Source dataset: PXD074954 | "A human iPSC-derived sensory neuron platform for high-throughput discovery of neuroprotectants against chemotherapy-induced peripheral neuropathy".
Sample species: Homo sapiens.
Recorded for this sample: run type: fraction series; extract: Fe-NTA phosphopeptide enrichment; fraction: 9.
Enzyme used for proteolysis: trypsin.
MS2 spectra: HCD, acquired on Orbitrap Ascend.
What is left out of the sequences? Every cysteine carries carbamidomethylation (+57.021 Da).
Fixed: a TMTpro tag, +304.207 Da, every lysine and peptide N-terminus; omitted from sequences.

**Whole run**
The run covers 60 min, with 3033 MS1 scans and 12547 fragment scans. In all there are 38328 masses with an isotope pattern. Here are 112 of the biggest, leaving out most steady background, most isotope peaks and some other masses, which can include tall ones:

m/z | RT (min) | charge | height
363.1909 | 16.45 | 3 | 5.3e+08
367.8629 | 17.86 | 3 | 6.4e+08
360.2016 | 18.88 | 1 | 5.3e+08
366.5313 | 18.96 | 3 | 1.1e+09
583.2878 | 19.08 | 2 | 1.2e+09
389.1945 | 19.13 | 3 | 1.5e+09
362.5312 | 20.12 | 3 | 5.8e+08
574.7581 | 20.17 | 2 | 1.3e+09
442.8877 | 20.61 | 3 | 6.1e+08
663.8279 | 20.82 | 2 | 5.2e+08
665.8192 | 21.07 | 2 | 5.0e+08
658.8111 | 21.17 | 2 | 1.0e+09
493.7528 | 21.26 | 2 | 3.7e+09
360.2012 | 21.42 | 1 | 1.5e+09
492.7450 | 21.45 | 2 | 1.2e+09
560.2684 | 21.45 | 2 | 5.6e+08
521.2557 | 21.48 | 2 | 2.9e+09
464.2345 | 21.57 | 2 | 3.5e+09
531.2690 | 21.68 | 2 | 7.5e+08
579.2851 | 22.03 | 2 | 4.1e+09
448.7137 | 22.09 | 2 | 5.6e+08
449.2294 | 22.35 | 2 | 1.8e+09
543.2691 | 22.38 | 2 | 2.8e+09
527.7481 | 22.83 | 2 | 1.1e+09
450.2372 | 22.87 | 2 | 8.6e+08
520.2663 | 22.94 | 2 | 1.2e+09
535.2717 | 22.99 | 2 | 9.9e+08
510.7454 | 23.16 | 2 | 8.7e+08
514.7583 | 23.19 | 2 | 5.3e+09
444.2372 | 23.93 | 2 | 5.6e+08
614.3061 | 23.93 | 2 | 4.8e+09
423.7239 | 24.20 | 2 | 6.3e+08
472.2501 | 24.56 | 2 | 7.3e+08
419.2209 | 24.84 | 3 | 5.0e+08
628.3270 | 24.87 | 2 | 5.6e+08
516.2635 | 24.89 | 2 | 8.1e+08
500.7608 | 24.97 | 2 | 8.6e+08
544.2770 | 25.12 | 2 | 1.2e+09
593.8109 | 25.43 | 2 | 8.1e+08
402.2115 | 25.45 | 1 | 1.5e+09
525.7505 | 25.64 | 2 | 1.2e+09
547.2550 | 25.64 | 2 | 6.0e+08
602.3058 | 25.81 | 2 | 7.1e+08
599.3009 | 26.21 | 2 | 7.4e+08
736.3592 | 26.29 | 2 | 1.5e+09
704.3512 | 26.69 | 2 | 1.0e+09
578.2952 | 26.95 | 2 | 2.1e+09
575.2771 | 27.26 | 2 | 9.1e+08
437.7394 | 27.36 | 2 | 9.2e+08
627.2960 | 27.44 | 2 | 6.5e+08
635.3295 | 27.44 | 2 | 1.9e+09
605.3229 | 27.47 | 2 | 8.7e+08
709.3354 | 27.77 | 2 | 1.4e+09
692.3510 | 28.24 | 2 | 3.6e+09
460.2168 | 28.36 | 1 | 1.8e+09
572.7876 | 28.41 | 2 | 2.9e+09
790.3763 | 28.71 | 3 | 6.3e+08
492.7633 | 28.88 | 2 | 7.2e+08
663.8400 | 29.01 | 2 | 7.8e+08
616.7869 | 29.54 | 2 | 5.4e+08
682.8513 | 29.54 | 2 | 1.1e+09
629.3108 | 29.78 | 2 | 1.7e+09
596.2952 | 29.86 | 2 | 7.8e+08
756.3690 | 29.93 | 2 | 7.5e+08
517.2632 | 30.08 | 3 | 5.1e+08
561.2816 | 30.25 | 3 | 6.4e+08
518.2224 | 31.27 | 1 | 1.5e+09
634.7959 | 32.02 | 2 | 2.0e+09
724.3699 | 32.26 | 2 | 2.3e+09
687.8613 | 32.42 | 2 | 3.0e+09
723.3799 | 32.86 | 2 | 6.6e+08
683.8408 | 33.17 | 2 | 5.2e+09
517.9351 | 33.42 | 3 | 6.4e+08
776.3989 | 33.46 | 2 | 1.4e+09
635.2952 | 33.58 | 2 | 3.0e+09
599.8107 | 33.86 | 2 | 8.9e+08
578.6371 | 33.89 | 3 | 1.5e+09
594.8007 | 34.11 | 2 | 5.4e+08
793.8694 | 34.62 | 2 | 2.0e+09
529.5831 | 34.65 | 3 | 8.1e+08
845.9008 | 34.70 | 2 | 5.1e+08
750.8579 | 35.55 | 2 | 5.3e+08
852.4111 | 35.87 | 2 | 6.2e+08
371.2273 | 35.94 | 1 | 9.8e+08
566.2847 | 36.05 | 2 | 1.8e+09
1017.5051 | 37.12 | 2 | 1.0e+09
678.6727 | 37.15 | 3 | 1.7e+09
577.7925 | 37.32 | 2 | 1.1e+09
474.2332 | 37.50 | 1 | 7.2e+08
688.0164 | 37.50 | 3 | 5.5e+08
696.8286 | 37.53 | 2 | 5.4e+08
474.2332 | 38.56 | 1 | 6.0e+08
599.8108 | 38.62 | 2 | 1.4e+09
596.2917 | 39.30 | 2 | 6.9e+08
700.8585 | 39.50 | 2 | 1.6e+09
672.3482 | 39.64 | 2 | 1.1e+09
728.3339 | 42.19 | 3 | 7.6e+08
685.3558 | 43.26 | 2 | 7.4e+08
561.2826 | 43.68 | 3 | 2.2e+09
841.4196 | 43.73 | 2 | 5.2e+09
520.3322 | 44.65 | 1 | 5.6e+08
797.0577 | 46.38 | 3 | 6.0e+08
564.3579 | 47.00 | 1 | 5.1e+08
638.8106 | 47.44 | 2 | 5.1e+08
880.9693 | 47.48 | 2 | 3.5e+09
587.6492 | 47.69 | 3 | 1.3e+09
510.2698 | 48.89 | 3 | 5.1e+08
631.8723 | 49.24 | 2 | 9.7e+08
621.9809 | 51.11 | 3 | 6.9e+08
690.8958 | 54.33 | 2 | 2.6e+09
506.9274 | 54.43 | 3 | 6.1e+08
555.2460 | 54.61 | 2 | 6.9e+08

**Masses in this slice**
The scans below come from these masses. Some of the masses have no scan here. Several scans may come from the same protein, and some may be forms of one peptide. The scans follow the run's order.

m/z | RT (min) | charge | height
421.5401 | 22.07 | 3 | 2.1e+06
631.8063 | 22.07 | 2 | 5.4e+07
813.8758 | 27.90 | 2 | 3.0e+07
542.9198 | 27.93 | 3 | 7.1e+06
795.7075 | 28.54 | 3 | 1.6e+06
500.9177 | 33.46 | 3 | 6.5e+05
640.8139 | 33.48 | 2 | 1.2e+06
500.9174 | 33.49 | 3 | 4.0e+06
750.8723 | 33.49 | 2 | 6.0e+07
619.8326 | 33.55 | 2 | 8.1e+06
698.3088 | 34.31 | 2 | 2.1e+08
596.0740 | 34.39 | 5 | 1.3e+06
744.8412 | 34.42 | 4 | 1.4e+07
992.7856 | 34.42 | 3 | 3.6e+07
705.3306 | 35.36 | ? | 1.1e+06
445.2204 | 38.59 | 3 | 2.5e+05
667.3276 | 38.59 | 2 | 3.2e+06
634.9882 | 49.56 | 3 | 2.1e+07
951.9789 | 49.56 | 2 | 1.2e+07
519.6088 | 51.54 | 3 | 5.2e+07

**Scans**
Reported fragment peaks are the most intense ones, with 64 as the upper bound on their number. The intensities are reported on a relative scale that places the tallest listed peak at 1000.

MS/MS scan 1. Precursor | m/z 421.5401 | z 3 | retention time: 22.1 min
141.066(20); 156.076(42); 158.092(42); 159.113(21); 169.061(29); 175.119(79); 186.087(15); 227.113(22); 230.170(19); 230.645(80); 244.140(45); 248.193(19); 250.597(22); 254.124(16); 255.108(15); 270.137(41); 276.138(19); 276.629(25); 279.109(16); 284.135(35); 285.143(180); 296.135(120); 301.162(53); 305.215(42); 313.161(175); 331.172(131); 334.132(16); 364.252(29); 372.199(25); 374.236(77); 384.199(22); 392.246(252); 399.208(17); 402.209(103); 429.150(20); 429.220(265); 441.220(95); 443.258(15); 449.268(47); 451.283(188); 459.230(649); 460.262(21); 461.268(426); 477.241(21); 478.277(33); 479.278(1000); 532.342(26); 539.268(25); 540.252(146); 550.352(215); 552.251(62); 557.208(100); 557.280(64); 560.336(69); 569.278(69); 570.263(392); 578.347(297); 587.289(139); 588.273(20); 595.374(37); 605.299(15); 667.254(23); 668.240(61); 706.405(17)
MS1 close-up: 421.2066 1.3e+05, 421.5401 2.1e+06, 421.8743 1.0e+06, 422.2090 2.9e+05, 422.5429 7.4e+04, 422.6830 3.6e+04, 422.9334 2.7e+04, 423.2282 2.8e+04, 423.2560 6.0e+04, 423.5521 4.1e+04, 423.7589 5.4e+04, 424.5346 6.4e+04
Rank 1: SSVQGASS[Phospho]R (90%); or SSVQGAS[Phospho]SR (10%)
The peaks do not settle the modification site.
Peak identities (top candidate): y1 175.119, y3 429.150, y4++ 250.597, y5 557.208, y5++ 279.109, b1 392.246, b2 479.278, b3 578.347, b4 706.405, y1-NH3 158.092, y2-H3PO4 244.140, y3-H3PO4 331.172, y4-H3PO4 402.209, y5-H3PO4 459.230, y6-H3PO4 587.289, y6-H2O 667.254, y6-NH3 668.240, y6-H2O++ 334.132, b2-H2O 461.268, b3-H2O 560.336, a1 364.252, a2 451.283, a3 550.352, int. QG 186.087, tag ion 305.215

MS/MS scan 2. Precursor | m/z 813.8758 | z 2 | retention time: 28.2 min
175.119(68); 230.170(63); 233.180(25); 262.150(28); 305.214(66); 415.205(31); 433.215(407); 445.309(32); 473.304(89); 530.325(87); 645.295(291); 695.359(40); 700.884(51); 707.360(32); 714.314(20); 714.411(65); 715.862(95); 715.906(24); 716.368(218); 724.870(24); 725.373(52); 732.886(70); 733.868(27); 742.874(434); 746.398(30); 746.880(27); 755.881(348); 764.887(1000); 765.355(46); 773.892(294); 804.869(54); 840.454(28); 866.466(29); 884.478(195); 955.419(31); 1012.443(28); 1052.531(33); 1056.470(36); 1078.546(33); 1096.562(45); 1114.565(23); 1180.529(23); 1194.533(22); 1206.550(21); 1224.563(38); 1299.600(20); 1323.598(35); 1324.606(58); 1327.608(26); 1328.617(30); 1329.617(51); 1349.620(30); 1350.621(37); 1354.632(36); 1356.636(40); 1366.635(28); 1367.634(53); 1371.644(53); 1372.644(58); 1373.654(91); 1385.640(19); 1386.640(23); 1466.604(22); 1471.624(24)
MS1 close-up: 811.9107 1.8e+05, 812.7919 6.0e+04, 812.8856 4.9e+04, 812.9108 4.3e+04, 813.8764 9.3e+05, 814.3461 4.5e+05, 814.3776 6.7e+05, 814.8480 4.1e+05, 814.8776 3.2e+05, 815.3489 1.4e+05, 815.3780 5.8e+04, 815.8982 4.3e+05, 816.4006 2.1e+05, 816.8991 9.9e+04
Rank 1: PAGPSTS[Phospho]PDGNSR (95%)
Peak identities: y1 175.119, y2 262.150, y4 433.215, y6 645.295, b2 473.304, b3 530.325, b5 714.411, b9 1194.533, y4-H2O 415.205, y7-H3PO4 714.314, y11-H3PO4 1056.470, b7-H3PO4 884.478, b9-H3PO4 1096.562, a2 445.309, precursor-H3PO4++ 764.887, precursor-H2O++ 804.869, tag ion 305.214

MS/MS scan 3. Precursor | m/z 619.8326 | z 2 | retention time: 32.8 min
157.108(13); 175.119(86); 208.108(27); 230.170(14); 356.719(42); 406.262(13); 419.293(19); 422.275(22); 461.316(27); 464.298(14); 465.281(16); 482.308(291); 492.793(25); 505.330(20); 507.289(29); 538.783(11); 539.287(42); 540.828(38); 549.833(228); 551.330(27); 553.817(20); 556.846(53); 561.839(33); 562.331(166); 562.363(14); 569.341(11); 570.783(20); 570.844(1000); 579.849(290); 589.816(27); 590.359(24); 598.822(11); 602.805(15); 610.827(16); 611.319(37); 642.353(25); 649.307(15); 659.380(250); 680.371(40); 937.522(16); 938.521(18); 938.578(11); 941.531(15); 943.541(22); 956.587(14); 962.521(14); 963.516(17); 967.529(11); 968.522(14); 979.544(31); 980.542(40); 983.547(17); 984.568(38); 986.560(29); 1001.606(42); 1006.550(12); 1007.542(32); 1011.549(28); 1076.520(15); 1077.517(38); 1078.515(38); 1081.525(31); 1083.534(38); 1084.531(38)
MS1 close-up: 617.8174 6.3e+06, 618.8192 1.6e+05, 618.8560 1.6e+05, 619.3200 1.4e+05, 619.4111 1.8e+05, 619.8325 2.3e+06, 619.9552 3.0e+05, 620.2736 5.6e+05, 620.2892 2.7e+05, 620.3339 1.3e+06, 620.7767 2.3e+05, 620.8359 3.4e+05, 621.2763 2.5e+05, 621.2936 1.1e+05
Rank 1: no confident match

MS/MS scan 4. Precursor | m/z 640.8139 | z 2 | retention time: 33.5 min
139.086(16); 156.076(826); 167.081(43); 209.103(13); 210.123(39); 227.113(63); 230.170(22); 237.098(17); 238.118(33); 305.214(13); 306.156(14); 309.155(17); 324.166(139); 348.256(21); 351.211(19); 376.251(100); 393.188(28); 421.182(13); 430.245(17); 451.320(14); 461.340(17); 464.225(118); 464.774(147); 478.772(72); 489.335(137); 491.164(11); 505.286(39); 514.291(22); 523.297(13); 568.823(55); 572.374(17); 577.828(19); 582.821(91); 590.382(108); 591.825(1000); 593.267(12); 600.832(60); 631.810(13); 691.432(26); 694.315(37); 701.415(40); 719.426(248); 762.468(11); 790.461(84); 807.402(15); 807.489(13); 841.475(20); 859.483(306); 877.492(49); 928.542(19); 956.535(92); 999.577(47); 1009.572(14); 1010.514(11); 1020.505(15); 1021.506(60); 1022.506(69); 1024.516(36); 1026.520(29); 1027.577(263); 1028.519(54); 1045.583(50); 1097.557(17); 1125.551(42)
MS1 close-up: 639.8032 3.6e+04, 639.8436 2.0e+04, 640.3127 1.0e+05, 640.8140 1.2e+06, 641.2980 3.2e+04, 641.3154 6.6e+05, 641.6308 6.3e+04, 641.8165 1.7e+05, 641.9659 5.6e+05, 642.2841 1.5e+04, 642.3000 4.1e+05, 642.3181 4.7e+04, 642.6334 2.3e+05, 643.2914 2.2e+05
Rank 1: AITEAS[Phospho]PAH (99%)
Peak identities: y1 156.076, y2 227.113, y3 324.166, y4 491.164, b1 376.251, b2 489.335, b3 590.382, b4 719.426, b5 790.461, b8 1125.551, y2-H2O 209.103, y3-H2O 306.156, y4-H3PO4 393.188, y5-H3PO4 464.225, y6-H3PO4 593.267, y7-H3PO4 694.315, y8-H3PO4 807.402, b3-H2O 572.374, b4-H2O 701.415, b6-H3PO4 859.483, b7-H3PO4 956.535, b8-H3PO4 1027.577, a1 348.256, a2 461.340, a4 691.432, a5 762.468, a8 1097.557, precursor-H3PO4++ 591.825, precursor-H2O++ 631.810, tag ion 305.214

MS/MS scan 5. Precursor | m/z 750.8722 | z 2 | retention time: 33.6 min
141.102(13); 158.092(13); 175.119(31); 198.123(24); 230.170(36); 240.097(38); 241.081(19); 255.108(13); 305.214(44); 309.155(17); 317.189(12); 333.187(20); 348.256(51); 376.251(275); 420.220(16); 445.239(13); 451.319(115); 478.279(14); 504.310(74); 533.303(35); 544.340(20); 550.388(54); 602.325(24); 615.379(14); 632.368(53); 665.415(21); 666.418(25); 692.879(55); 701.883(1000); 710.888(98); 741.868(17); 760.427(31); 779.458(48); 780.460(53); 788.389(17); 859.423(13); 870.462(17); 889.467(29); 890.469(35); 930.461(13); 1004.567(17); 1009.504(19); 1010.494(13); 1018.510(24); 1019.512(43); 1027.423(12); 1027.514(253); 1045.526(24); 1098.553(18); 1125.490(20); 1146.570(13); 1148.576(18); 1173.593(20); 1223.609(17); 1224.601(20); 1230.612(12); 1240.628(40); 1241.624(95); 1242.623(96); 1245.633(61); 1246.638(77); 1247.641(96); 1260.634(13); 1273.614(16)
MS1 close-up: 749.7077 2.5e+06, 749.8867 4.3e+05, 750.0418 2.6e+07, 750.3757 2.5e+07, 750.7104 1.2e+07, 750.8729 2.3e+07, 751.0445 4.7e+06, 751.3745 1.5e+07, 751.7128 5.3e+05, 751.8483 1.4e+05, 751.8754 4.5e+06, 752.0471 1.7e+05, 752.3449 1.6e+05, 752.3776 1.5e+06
Rank 1: APAAGES[Phospho]LSGTR (99%)
Peak identities: y1 175.119, y3 333.187, y4 420.220, y5 533.303, y11 1125.490, b1 376.251, b3 544.340, b4 615.379, y1-NH3 158.092, y6-H3PO4 602.325, y8-H3PO4 788.389, y9-H3PO4 859.423, y10-H3PO4 930.461, y11-H3PO4 1027.514, b7-H3PO4 870.462, a1 348.256, precursor-H3PO4++ 701.883, precursor-H2O++ 741.868, tag ion 305.214

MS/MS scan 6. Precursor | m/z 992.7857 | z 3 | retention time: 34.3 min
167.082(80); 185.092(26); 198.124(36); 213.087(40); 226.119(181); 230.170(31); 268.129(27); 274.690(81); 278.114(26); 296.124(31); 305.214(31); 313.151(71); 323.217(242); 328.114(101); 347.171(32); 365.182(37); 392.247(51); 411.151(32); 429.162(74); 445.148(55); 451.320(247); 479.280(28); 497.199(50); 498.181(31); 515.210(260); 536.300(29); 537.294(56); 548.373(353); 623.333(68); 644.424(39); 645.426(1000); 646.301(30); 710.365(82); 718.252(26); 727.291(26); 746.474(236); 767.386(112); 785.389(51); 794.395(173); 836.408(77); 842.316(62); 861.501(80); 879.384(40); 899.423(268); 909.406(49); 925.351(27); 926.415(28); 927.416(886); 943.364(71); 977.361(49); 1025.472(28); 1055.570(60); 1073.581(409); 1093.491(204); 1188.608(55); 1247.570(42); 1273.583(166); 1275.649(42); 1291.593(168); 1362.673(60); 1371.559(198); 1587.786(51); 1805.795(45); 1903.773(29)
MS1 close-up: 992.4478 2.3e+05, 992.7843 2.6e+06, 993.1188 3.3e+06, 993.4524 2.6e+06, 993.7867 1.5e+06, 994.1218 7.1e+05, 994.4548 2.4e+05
Rank 1: SSGSSGCPS[Phospho]PTPQSSDPDDTPPK (95%)
Peak identities: y1 451.320, y2 548.373, y2++ 274.690, y3 645.426, y3++ 323.217, y4 746.474, y5 861.501, y7 1073.581, y7++ 537.294, y8 1188.608, y9 1275.649, y10 1362.673, y12 1587.786, y12++ 794.395, y16++ 1025.472, b1 392.247, b2 479.280, b3 536.300, b4 623.333, b5 710.365, b6 767.386, b7 927.416, b16 1903.773, y7-H2O 1055.570, y12-H2O++ 785.389, y13-NH3++ 836.408, b7-H2O 909.406, b9-H3PO4 1093.491, b11-H3PO4 1291.593, b11-H2O 1371.559, b16-H3PO4 1805.795, a7 899.423, int. DP-CO 185.092, int. PQ-CO 198.124, int. DP 213.087, int. PQ 226.119, int. PQS 313.151, int. DPD 328.114, int. PDDT 429.162, int. PQSSD 515.210, tag ion 305.214

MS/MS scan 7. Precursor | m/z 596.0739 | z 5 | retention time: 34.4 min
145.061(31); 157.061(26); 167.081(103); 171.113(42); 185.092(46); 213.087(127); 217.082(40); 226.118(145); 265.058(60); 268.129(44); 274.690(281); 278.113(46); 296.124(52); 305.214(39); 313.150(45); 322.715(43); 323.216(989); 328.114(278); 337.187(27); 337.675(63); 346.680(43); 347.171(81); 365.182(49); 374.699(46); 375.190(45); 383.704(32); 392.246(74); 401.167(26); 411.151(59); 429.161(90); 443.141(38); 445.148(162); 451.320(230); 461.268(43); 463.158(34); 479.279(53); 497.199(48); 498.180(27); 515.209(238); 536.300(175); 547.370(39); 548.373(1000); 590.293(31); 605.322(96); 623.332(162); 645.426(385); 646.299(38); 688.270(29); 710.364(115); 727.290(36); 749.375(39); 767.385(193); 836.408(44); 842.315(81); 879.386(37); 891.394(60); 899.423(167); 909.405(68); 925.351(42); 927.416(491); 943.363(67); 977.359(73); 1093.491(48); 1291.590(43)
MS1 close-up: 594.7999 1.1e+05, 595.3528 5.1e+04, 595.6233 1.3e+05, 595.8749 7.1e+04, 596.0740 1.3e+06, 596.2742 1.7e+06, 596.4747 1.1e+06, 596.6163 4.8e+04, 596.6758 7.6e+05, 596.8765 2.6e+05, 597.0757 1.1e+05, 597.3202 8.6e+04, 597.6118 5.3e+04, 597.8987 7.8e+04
Same neutral mass as scan 6, in a different charge state and at about the same time. The peaks in common include that scan's b5, b6, b7, y1, y2, y2++, y3 and y3++.
Rank 1: SSGSSGCPS[Phospho]PTPQSSDPDDTPPK (80%); or SSGSSGCPSPT[Phospho]PQSSDPDDTPPK (15%)
The peaks do not settle the modification site.
Peak identities (top candidate): y1 451.320, y2 548.373, y2++ 274.690, y3 645.426, y3++ 323.216, b1 392.246, b2 479.279, b3 536.300, b4 623.332, b5 710.364, b6 767.385, b7 927.416, y13-NH3++ 836.408, b2-H2O 461.268, b4-H2O 605.322, b6-H2O 749.375, b7-H2O 909.405, b9-H3PO4 1093.491, b11-H3PO4 1291.590, a7 899.423, int. SG 145.061, int. DP-CO 185.092, int. DP 213.087, int. DT 217.082, int. PQ 226.118, int. PS[Phospho] 265.058, int. PQS 313.150, int. DPD 328.114, int. PDDT 429.161, int. DPDD 443.141, int. PS[Phospho]PT 463.158, int. PQSSD 515.209, int. PS[Phospho]PTPQ 688.270, tag ion 305.214

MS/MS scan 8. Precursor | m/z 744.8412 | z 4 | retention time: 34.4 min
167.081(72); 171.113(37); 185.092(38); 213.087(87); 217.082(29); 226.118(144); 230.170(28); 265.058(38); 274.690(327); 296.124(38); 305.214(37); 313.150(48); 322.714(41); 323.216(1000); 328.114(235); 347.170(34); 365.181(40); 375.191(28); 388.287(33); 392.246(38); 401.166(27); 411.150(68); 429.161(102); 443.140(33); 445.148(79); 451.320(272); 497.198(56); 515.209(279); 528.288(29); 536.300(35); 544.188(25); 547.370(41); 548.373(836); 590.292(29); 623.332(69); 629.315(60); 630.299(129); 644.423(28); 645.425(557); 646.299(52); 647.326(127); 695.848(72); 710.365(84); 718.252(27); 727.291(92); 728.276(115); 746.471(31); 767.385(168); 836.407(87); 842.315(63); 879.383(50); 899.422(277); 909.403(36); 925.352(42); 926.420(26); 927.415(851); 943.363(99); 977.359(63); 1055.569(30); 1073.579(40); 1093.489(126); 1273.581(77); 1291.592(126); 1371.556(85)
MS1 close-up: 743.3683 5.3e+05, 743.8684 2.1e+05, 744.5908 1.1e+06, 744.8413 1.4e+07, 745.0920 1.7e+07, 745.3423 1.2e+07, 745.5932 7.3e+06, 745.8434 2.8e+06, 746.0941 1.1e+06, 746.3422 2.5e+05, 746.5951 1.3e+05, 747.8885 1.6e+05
The same neutral mass as scan 6, at another charge and at about the same time. Recurring here: scan 6's b7, y1, y2, y2++, y3, y3++, y4 and y7.
Rank 1: SSGSSGCPS[Phospho]PTPQSSDPDDTPPK (95%); or SSGSSGCPSPT[Phospho]PQSSDPDDTPPK (5%)
The peaks do not settle the modification site.
Peak identities (top candidate): y1 451.320, y2 548.373, y2++ 274.690, y3 645.425, y3++ 323.216, y4 746.471, y7 1073.579, b1 392.246, b3 536.300, b4 623.332, b5 710.365, b6 767.385, b7 927.415, y7-H2O 1055.569, y7-H2O++ 528.288, y9-H2O++ 629.315, y13-NH3++ 836.407, b7-H2O 909.403, b9-H3PO4 1093.489, b11-H3PO4 1291.592, b11-H2O 1371.556, a7 899.422, int. DP-CO 185.092, int. DP 213.087, int. DT 217.082, int. PQ 226.118, int. PS[Phospho] 265.058, int. PQS 313.150, int. DPD 328.114, int. PDDT 429.161, int. DPDD 443.140, int. PQSSD 515.209, tag ion 305.214

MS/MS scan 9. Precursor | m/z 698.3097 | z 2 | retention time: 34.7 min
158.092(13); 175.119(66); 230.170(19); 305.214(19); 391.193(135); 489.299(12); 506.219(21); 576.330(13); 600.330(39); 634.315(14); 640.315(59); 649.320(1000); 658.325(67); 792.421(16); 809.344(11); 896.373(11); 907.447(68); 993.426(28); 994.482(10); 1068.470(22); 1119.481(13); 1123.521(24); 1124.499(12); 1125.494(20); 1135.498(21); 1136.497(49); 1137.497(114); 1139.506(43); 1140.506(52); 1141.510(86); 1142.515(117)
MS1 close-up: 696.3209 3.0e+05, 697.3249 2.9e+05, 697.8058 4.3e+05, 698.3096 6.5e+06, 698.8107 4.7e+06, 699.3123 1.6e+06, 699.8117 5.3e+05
Rank 1: unknown

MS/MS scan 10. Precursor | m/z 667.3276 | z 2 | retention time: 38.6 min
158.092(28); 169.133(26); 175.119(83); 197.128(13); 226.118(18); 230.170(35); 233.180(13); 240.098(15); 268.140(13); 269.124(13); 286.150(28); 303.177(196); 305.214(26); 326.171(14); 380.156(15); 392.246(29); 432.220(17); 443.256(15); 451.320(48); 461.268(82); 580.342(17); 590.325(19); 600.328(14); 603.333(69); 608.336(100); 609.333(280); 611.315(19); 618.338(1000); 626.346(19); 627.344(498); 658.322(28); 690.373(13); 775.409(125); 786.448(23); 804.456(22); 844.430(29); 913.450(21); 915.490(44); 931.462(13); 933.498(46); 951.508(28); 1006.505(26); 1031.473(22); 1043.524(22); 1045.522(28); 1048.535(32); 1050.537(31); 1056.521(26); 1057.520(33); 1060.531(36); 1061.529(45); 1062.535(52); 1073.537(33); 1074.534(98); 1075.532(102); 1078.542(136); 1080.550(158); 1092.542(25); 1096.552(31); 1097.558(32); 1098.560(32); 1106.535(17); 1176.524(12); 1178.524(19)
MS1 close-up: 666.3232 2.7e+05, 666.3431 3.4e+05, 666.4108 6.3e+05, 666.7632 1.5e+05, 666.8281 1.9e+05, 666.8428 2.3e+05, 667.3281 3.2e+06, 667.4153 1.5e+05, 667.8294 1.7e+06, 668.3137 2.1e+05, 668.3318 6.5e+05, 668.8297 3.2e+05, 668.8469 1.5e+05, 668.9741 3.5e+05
Rank 1: SS[Phospho]FPVEQR (98%)
Peak identities: y1 175.119, y2 303.177, y3 432.220, y6 775.409, b1 392.246, b6 1031.473, y1-NH3 158.092, y2-NH3 286.150, y5-NH3 611.315, y7-H3PO4 844.430, b2-H3PO4 461.268, b3-H3PO4 608.336, b5-H3PO4 804.456, b6-H3PO4 933.498, precursor-H3PO4++ 618.338, precursor-H2O++ 658.322, int. PV-CO 169.133, int. PV 197.128, int. PVE 326.171, tag ion 305.214

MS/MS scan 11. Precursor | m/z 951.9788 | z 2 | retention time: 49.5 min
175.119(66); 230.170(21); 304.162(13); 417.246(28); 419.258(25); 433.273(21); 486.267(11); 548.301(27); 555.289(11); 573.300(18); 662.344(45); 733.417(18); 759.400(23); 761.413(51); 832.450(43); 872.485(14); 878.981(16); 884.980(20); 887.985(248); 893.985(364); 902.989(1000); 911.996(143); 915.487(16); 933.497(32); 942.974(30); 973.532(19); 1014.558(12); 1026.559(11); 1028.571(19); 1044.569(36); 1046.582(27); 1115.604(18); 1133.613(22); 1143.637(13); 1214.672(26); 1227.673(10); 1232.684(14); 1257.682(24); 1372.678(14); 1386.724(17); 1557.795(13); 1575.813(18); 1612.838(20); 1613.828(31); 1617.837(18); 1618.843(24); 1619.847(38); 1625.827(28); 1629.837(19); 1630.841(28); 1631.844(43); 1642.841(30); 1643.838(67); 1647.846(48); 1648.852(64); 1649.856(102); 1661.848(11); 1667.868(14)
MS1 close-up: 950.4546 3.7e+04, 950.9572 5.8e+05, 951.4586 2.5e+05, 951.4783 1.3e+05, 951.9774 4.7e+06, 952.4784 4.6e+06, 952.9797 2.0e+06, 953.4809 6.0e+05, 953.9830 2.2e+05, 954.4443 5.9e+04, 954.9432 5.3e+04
Rank 1: NENVATLSVSS[Phospho]LER (85%); or NENVATLSVS[Phospho]SLER (15%)
The peaks do not settle the modification site.
Peak identities (top candidate): y1 175.119, y2 304.162, y3 417.246, b1 419.258, b2 548.301, b3 662.344, b4 761.413, b5 832.450, b6 933.497, b7 1046.582, b8 1133.613, b9 1232.684, y4-H3PO4 486.267, y5-H3PO4 573.300, y7-H3PO4 759.400, y8-H3PO4 872.485, y9-H3PO4 973.532, y10-H3PO4 1044.569, y11-H3PO4 1143.637, y12-H3PO4 1257.682, y13-H3PO4 1386.724, b6-H2O 915.487, b7-H2O 1028.571, b8-H2O 1115.604, b9-H2O 1214.672, a4 733.417, precursor-H3PO4++ 902.989, precursor-H2O++ 942.974

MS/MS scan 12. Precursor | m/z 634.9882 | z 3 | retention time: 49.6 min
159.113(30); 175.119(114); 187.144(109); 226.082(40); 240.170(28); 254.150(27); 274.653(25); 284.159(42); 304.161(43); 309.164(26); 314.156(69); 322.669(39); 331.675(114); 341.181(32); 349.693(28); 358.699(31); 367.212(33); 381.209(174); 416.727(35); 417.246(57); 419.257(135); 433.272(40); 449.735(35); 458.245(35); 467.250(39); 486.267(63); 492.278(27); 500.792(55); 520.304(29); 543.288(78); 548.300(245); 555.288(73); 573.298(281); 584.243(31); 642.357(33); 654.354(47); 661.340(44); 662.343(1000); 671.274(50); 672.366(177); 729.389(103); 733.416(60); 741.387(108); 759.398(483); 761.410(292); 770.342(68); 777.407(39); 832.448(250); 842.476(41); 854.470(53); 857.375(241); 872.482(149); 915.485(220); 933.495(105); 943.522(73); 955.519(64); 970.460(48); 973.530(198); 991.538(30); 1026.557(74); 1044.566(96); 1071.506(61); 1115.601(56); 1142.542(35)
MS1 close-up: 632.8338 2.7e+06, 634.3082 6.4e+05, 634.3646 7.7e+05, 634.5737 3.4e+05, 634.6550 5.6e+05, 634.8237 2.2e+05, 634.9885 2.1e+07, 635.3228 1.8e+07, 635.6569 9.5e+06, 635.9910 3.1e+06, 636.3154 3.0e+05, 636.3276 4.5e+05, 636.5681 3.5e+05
Same neutral mass as scan 11, in a different charge state and at about the same time. The peaks in common include that scan's b2, b3, b4, b5, b6, y1, y2 and y3.
Rank 1: NENVATLSVSS[Phospho]LER (98%)
Peak identities: y1 175.119, y2 304.161, y3 417.246, y4 584.243, y5 671.274, y6 770.342, y7 857.375, y8 970.460, y9 1071.506, y10 1142.542, b1 419.257, b2 548.300, b3 662.343, b4 761.410, b5 832.448, b6 933.495, y4-H3PO4 486.267, y5-H3PO4 573.298, y6-H3PO4 672.366, y7-H3PO4 759.398, y8-H3PO4 872.482, y9-H3PO4 973.530, y10-H3PO4 1044.566, b6-H2O 915.485, b8-H2O 1115.601, a2 520.304, a4 733.416

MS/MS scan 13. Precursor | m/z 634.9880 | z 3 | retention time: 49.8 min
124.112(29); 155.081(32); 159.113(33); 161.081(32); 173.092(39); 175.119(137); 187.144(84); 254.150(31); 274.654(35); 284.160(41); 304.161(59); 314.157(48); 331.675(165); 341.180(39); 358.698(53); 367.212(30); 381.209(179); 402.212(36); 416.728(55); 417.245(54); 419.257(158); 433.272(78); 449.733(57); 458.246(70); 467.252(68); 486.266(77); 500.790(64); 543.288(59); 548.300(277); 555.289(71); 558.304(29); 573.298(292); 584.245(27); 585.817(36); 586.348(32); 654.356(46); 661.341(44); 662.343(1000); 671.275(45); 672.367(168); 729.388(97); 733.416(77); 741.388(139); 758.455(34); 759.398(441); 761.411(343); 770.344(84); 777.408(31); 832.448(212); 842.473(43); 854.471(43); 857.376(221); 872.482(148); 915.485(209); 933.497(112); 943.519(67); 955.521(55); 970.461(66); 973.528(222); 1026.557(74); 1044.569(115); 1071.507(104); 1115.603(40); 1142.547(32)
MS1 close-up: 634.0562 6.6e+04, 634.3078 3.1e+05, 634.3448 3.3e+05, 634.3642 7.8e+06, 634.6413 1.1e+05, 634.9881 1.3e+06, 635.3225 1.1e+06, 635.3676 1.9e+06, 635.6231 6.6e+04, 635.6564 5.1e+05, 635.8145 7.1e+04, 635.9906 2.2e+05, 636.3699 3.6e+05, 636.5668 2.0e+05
Same precursor as scan 12 and at about the same time. Recurring here: that scan's y3, y4, y5, y6, y7, y8, y9 and y10.
Rank 1: NENVATLSVSS[Phospho]LER (98%)
Peak identities: y1 175.119, y2 304.161, y3 417.245, y4 584.245, y5 671.275, y6 770.344, y7 857.376, y8 970.461, y9 1071.507, y10 1142.547, b1 419.257, b2 548.300, b3 662.343, b4 761.411, b5 832.448, b6 933.497, y4-H3PO4 486.266, y5-H3PO4 573.298, y6-H3PO4 672.367, y7-H3PO4 759.398, y8-H3PO4 872.482, y9-H3PO4 973.528, y10-H3PO4 1044.569, b6-H2O 915.485, b8-H2O 1115.603, a4 733.416, int. AT-H2O 155.081, int. AT 173.092

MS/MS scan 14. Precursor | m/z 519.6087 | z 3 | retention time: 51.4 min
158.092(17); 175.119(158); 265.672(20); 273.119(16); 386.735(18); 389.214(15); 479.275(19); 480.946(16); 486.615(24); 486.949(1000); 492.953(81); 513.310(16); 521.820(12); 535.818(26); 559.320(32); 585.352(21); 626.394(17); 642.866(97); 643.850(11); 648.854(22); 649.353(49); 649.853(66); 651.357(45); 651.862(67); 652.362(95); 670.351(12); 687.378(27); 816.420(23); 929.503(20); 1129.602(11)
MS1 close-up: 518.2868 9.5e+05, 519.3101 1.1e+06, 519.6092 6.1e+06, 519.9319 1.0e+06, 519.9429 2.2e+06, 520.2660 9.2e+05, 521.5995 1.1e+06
Rank 1: S[Phospho]RIEQGIVDR (99%)
Peak identities: y1 175.119, y3 389.214, y5 559.320, y6 687.378, y7 816.420, y8 929.503, y1-NH3 158.092, y2-NH3 273.119, y6-NH3 670.351, b2-H3PO4++ 265.672, b4-H3PO4++ 386.735, b6-H3PO4++ 479.275, b7-H3PO4++ 535.818, b8-H3PO4++ 585.352, b9-H3PO4++ 642.866, precursor-H3PO4+++ 486.949

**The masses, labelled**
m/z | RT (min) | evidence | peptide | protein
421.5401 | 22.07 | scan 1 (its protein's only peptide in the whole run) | SSVQGASS[Phospho]R (site uncertain) | BAG3 (rests on one peptide)
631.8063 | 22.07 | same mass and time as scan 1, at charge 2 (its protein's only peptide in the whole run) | SSVQGASS[Phospho]R (site uncertain) | BAG3 (rests on one peptide)
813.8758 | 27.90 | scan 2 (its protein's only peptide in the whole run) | PAGPSTS[Phospho]PDGNSR | PRAG1 (rests on one peptide)
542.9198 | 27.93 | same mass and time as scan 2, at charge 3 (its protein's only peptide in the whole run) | PAGPSTS[Phospho]PDGNSR | PRAG1 (rests on one peptide)
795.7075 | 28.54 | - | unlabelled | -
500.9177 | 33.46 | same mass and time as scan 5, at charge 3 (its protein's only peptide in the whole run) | APAAGES[Phospho]LSGTR | TBC1D10A (rests on one peptide)
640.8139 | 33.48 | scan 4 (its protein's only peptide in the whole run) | AITEAS[Phospho]PAH | PTGES2 (rests on one peptide)
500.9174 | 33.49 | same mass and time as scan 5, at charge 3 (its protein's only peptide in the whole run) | APAAGES[Phospho]LSGTR | TBC1D10A (rests on one peptide)
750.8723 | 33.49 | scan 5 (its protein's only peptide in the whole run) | APAAGES[Phospho]LSGTR | TBC1D10A (rests on one peptide)
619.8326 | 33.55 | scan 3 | unlabelled | -
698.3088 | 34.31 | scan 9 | unlabelled | -
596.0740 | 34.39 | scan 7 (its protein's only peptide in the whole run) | SSGSSGCPS[Phospho]PTPQSSDPDDTPPK (site uncertain) | CBX6 (rests on one peptide)
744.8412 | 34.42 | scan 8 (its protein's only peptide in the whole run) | SSGSSGCPS[Phospho]PTPQSSDPDDTPPK (site uncertain) | CBX6 (rests on one peptide)
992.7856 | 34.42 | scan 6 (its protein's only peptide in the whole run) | SSGSSGCPS[Phospho]PTPQSSDPDDTPPK | CBX6 (rests on one peptide)
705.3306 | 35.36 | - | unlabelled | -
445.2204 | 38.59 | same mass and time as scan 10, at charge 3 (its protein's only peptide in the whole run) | SS[Phospho]FPVEQR | SIK2 (rests on one peptide)
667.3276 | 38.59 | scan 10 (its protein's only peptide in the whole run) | SS[Phospho]FPVEQR | SIK2 (rests on one peptide)
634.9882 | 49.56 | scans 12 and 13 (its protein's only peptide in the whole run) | NENVATLSVSS[Phospho]LER | ADGRB1 (rests on one peptide)
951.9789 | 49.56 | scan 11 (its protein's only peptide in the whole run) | NENVATLSVSS[Phospho]LER (site uncertain) | ADGRB1 (rests on one peptide)
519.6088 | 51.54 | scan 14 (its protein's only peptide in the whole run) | S[Phospho]RIEQGIVDR | LRRC8A (rests on one peptide)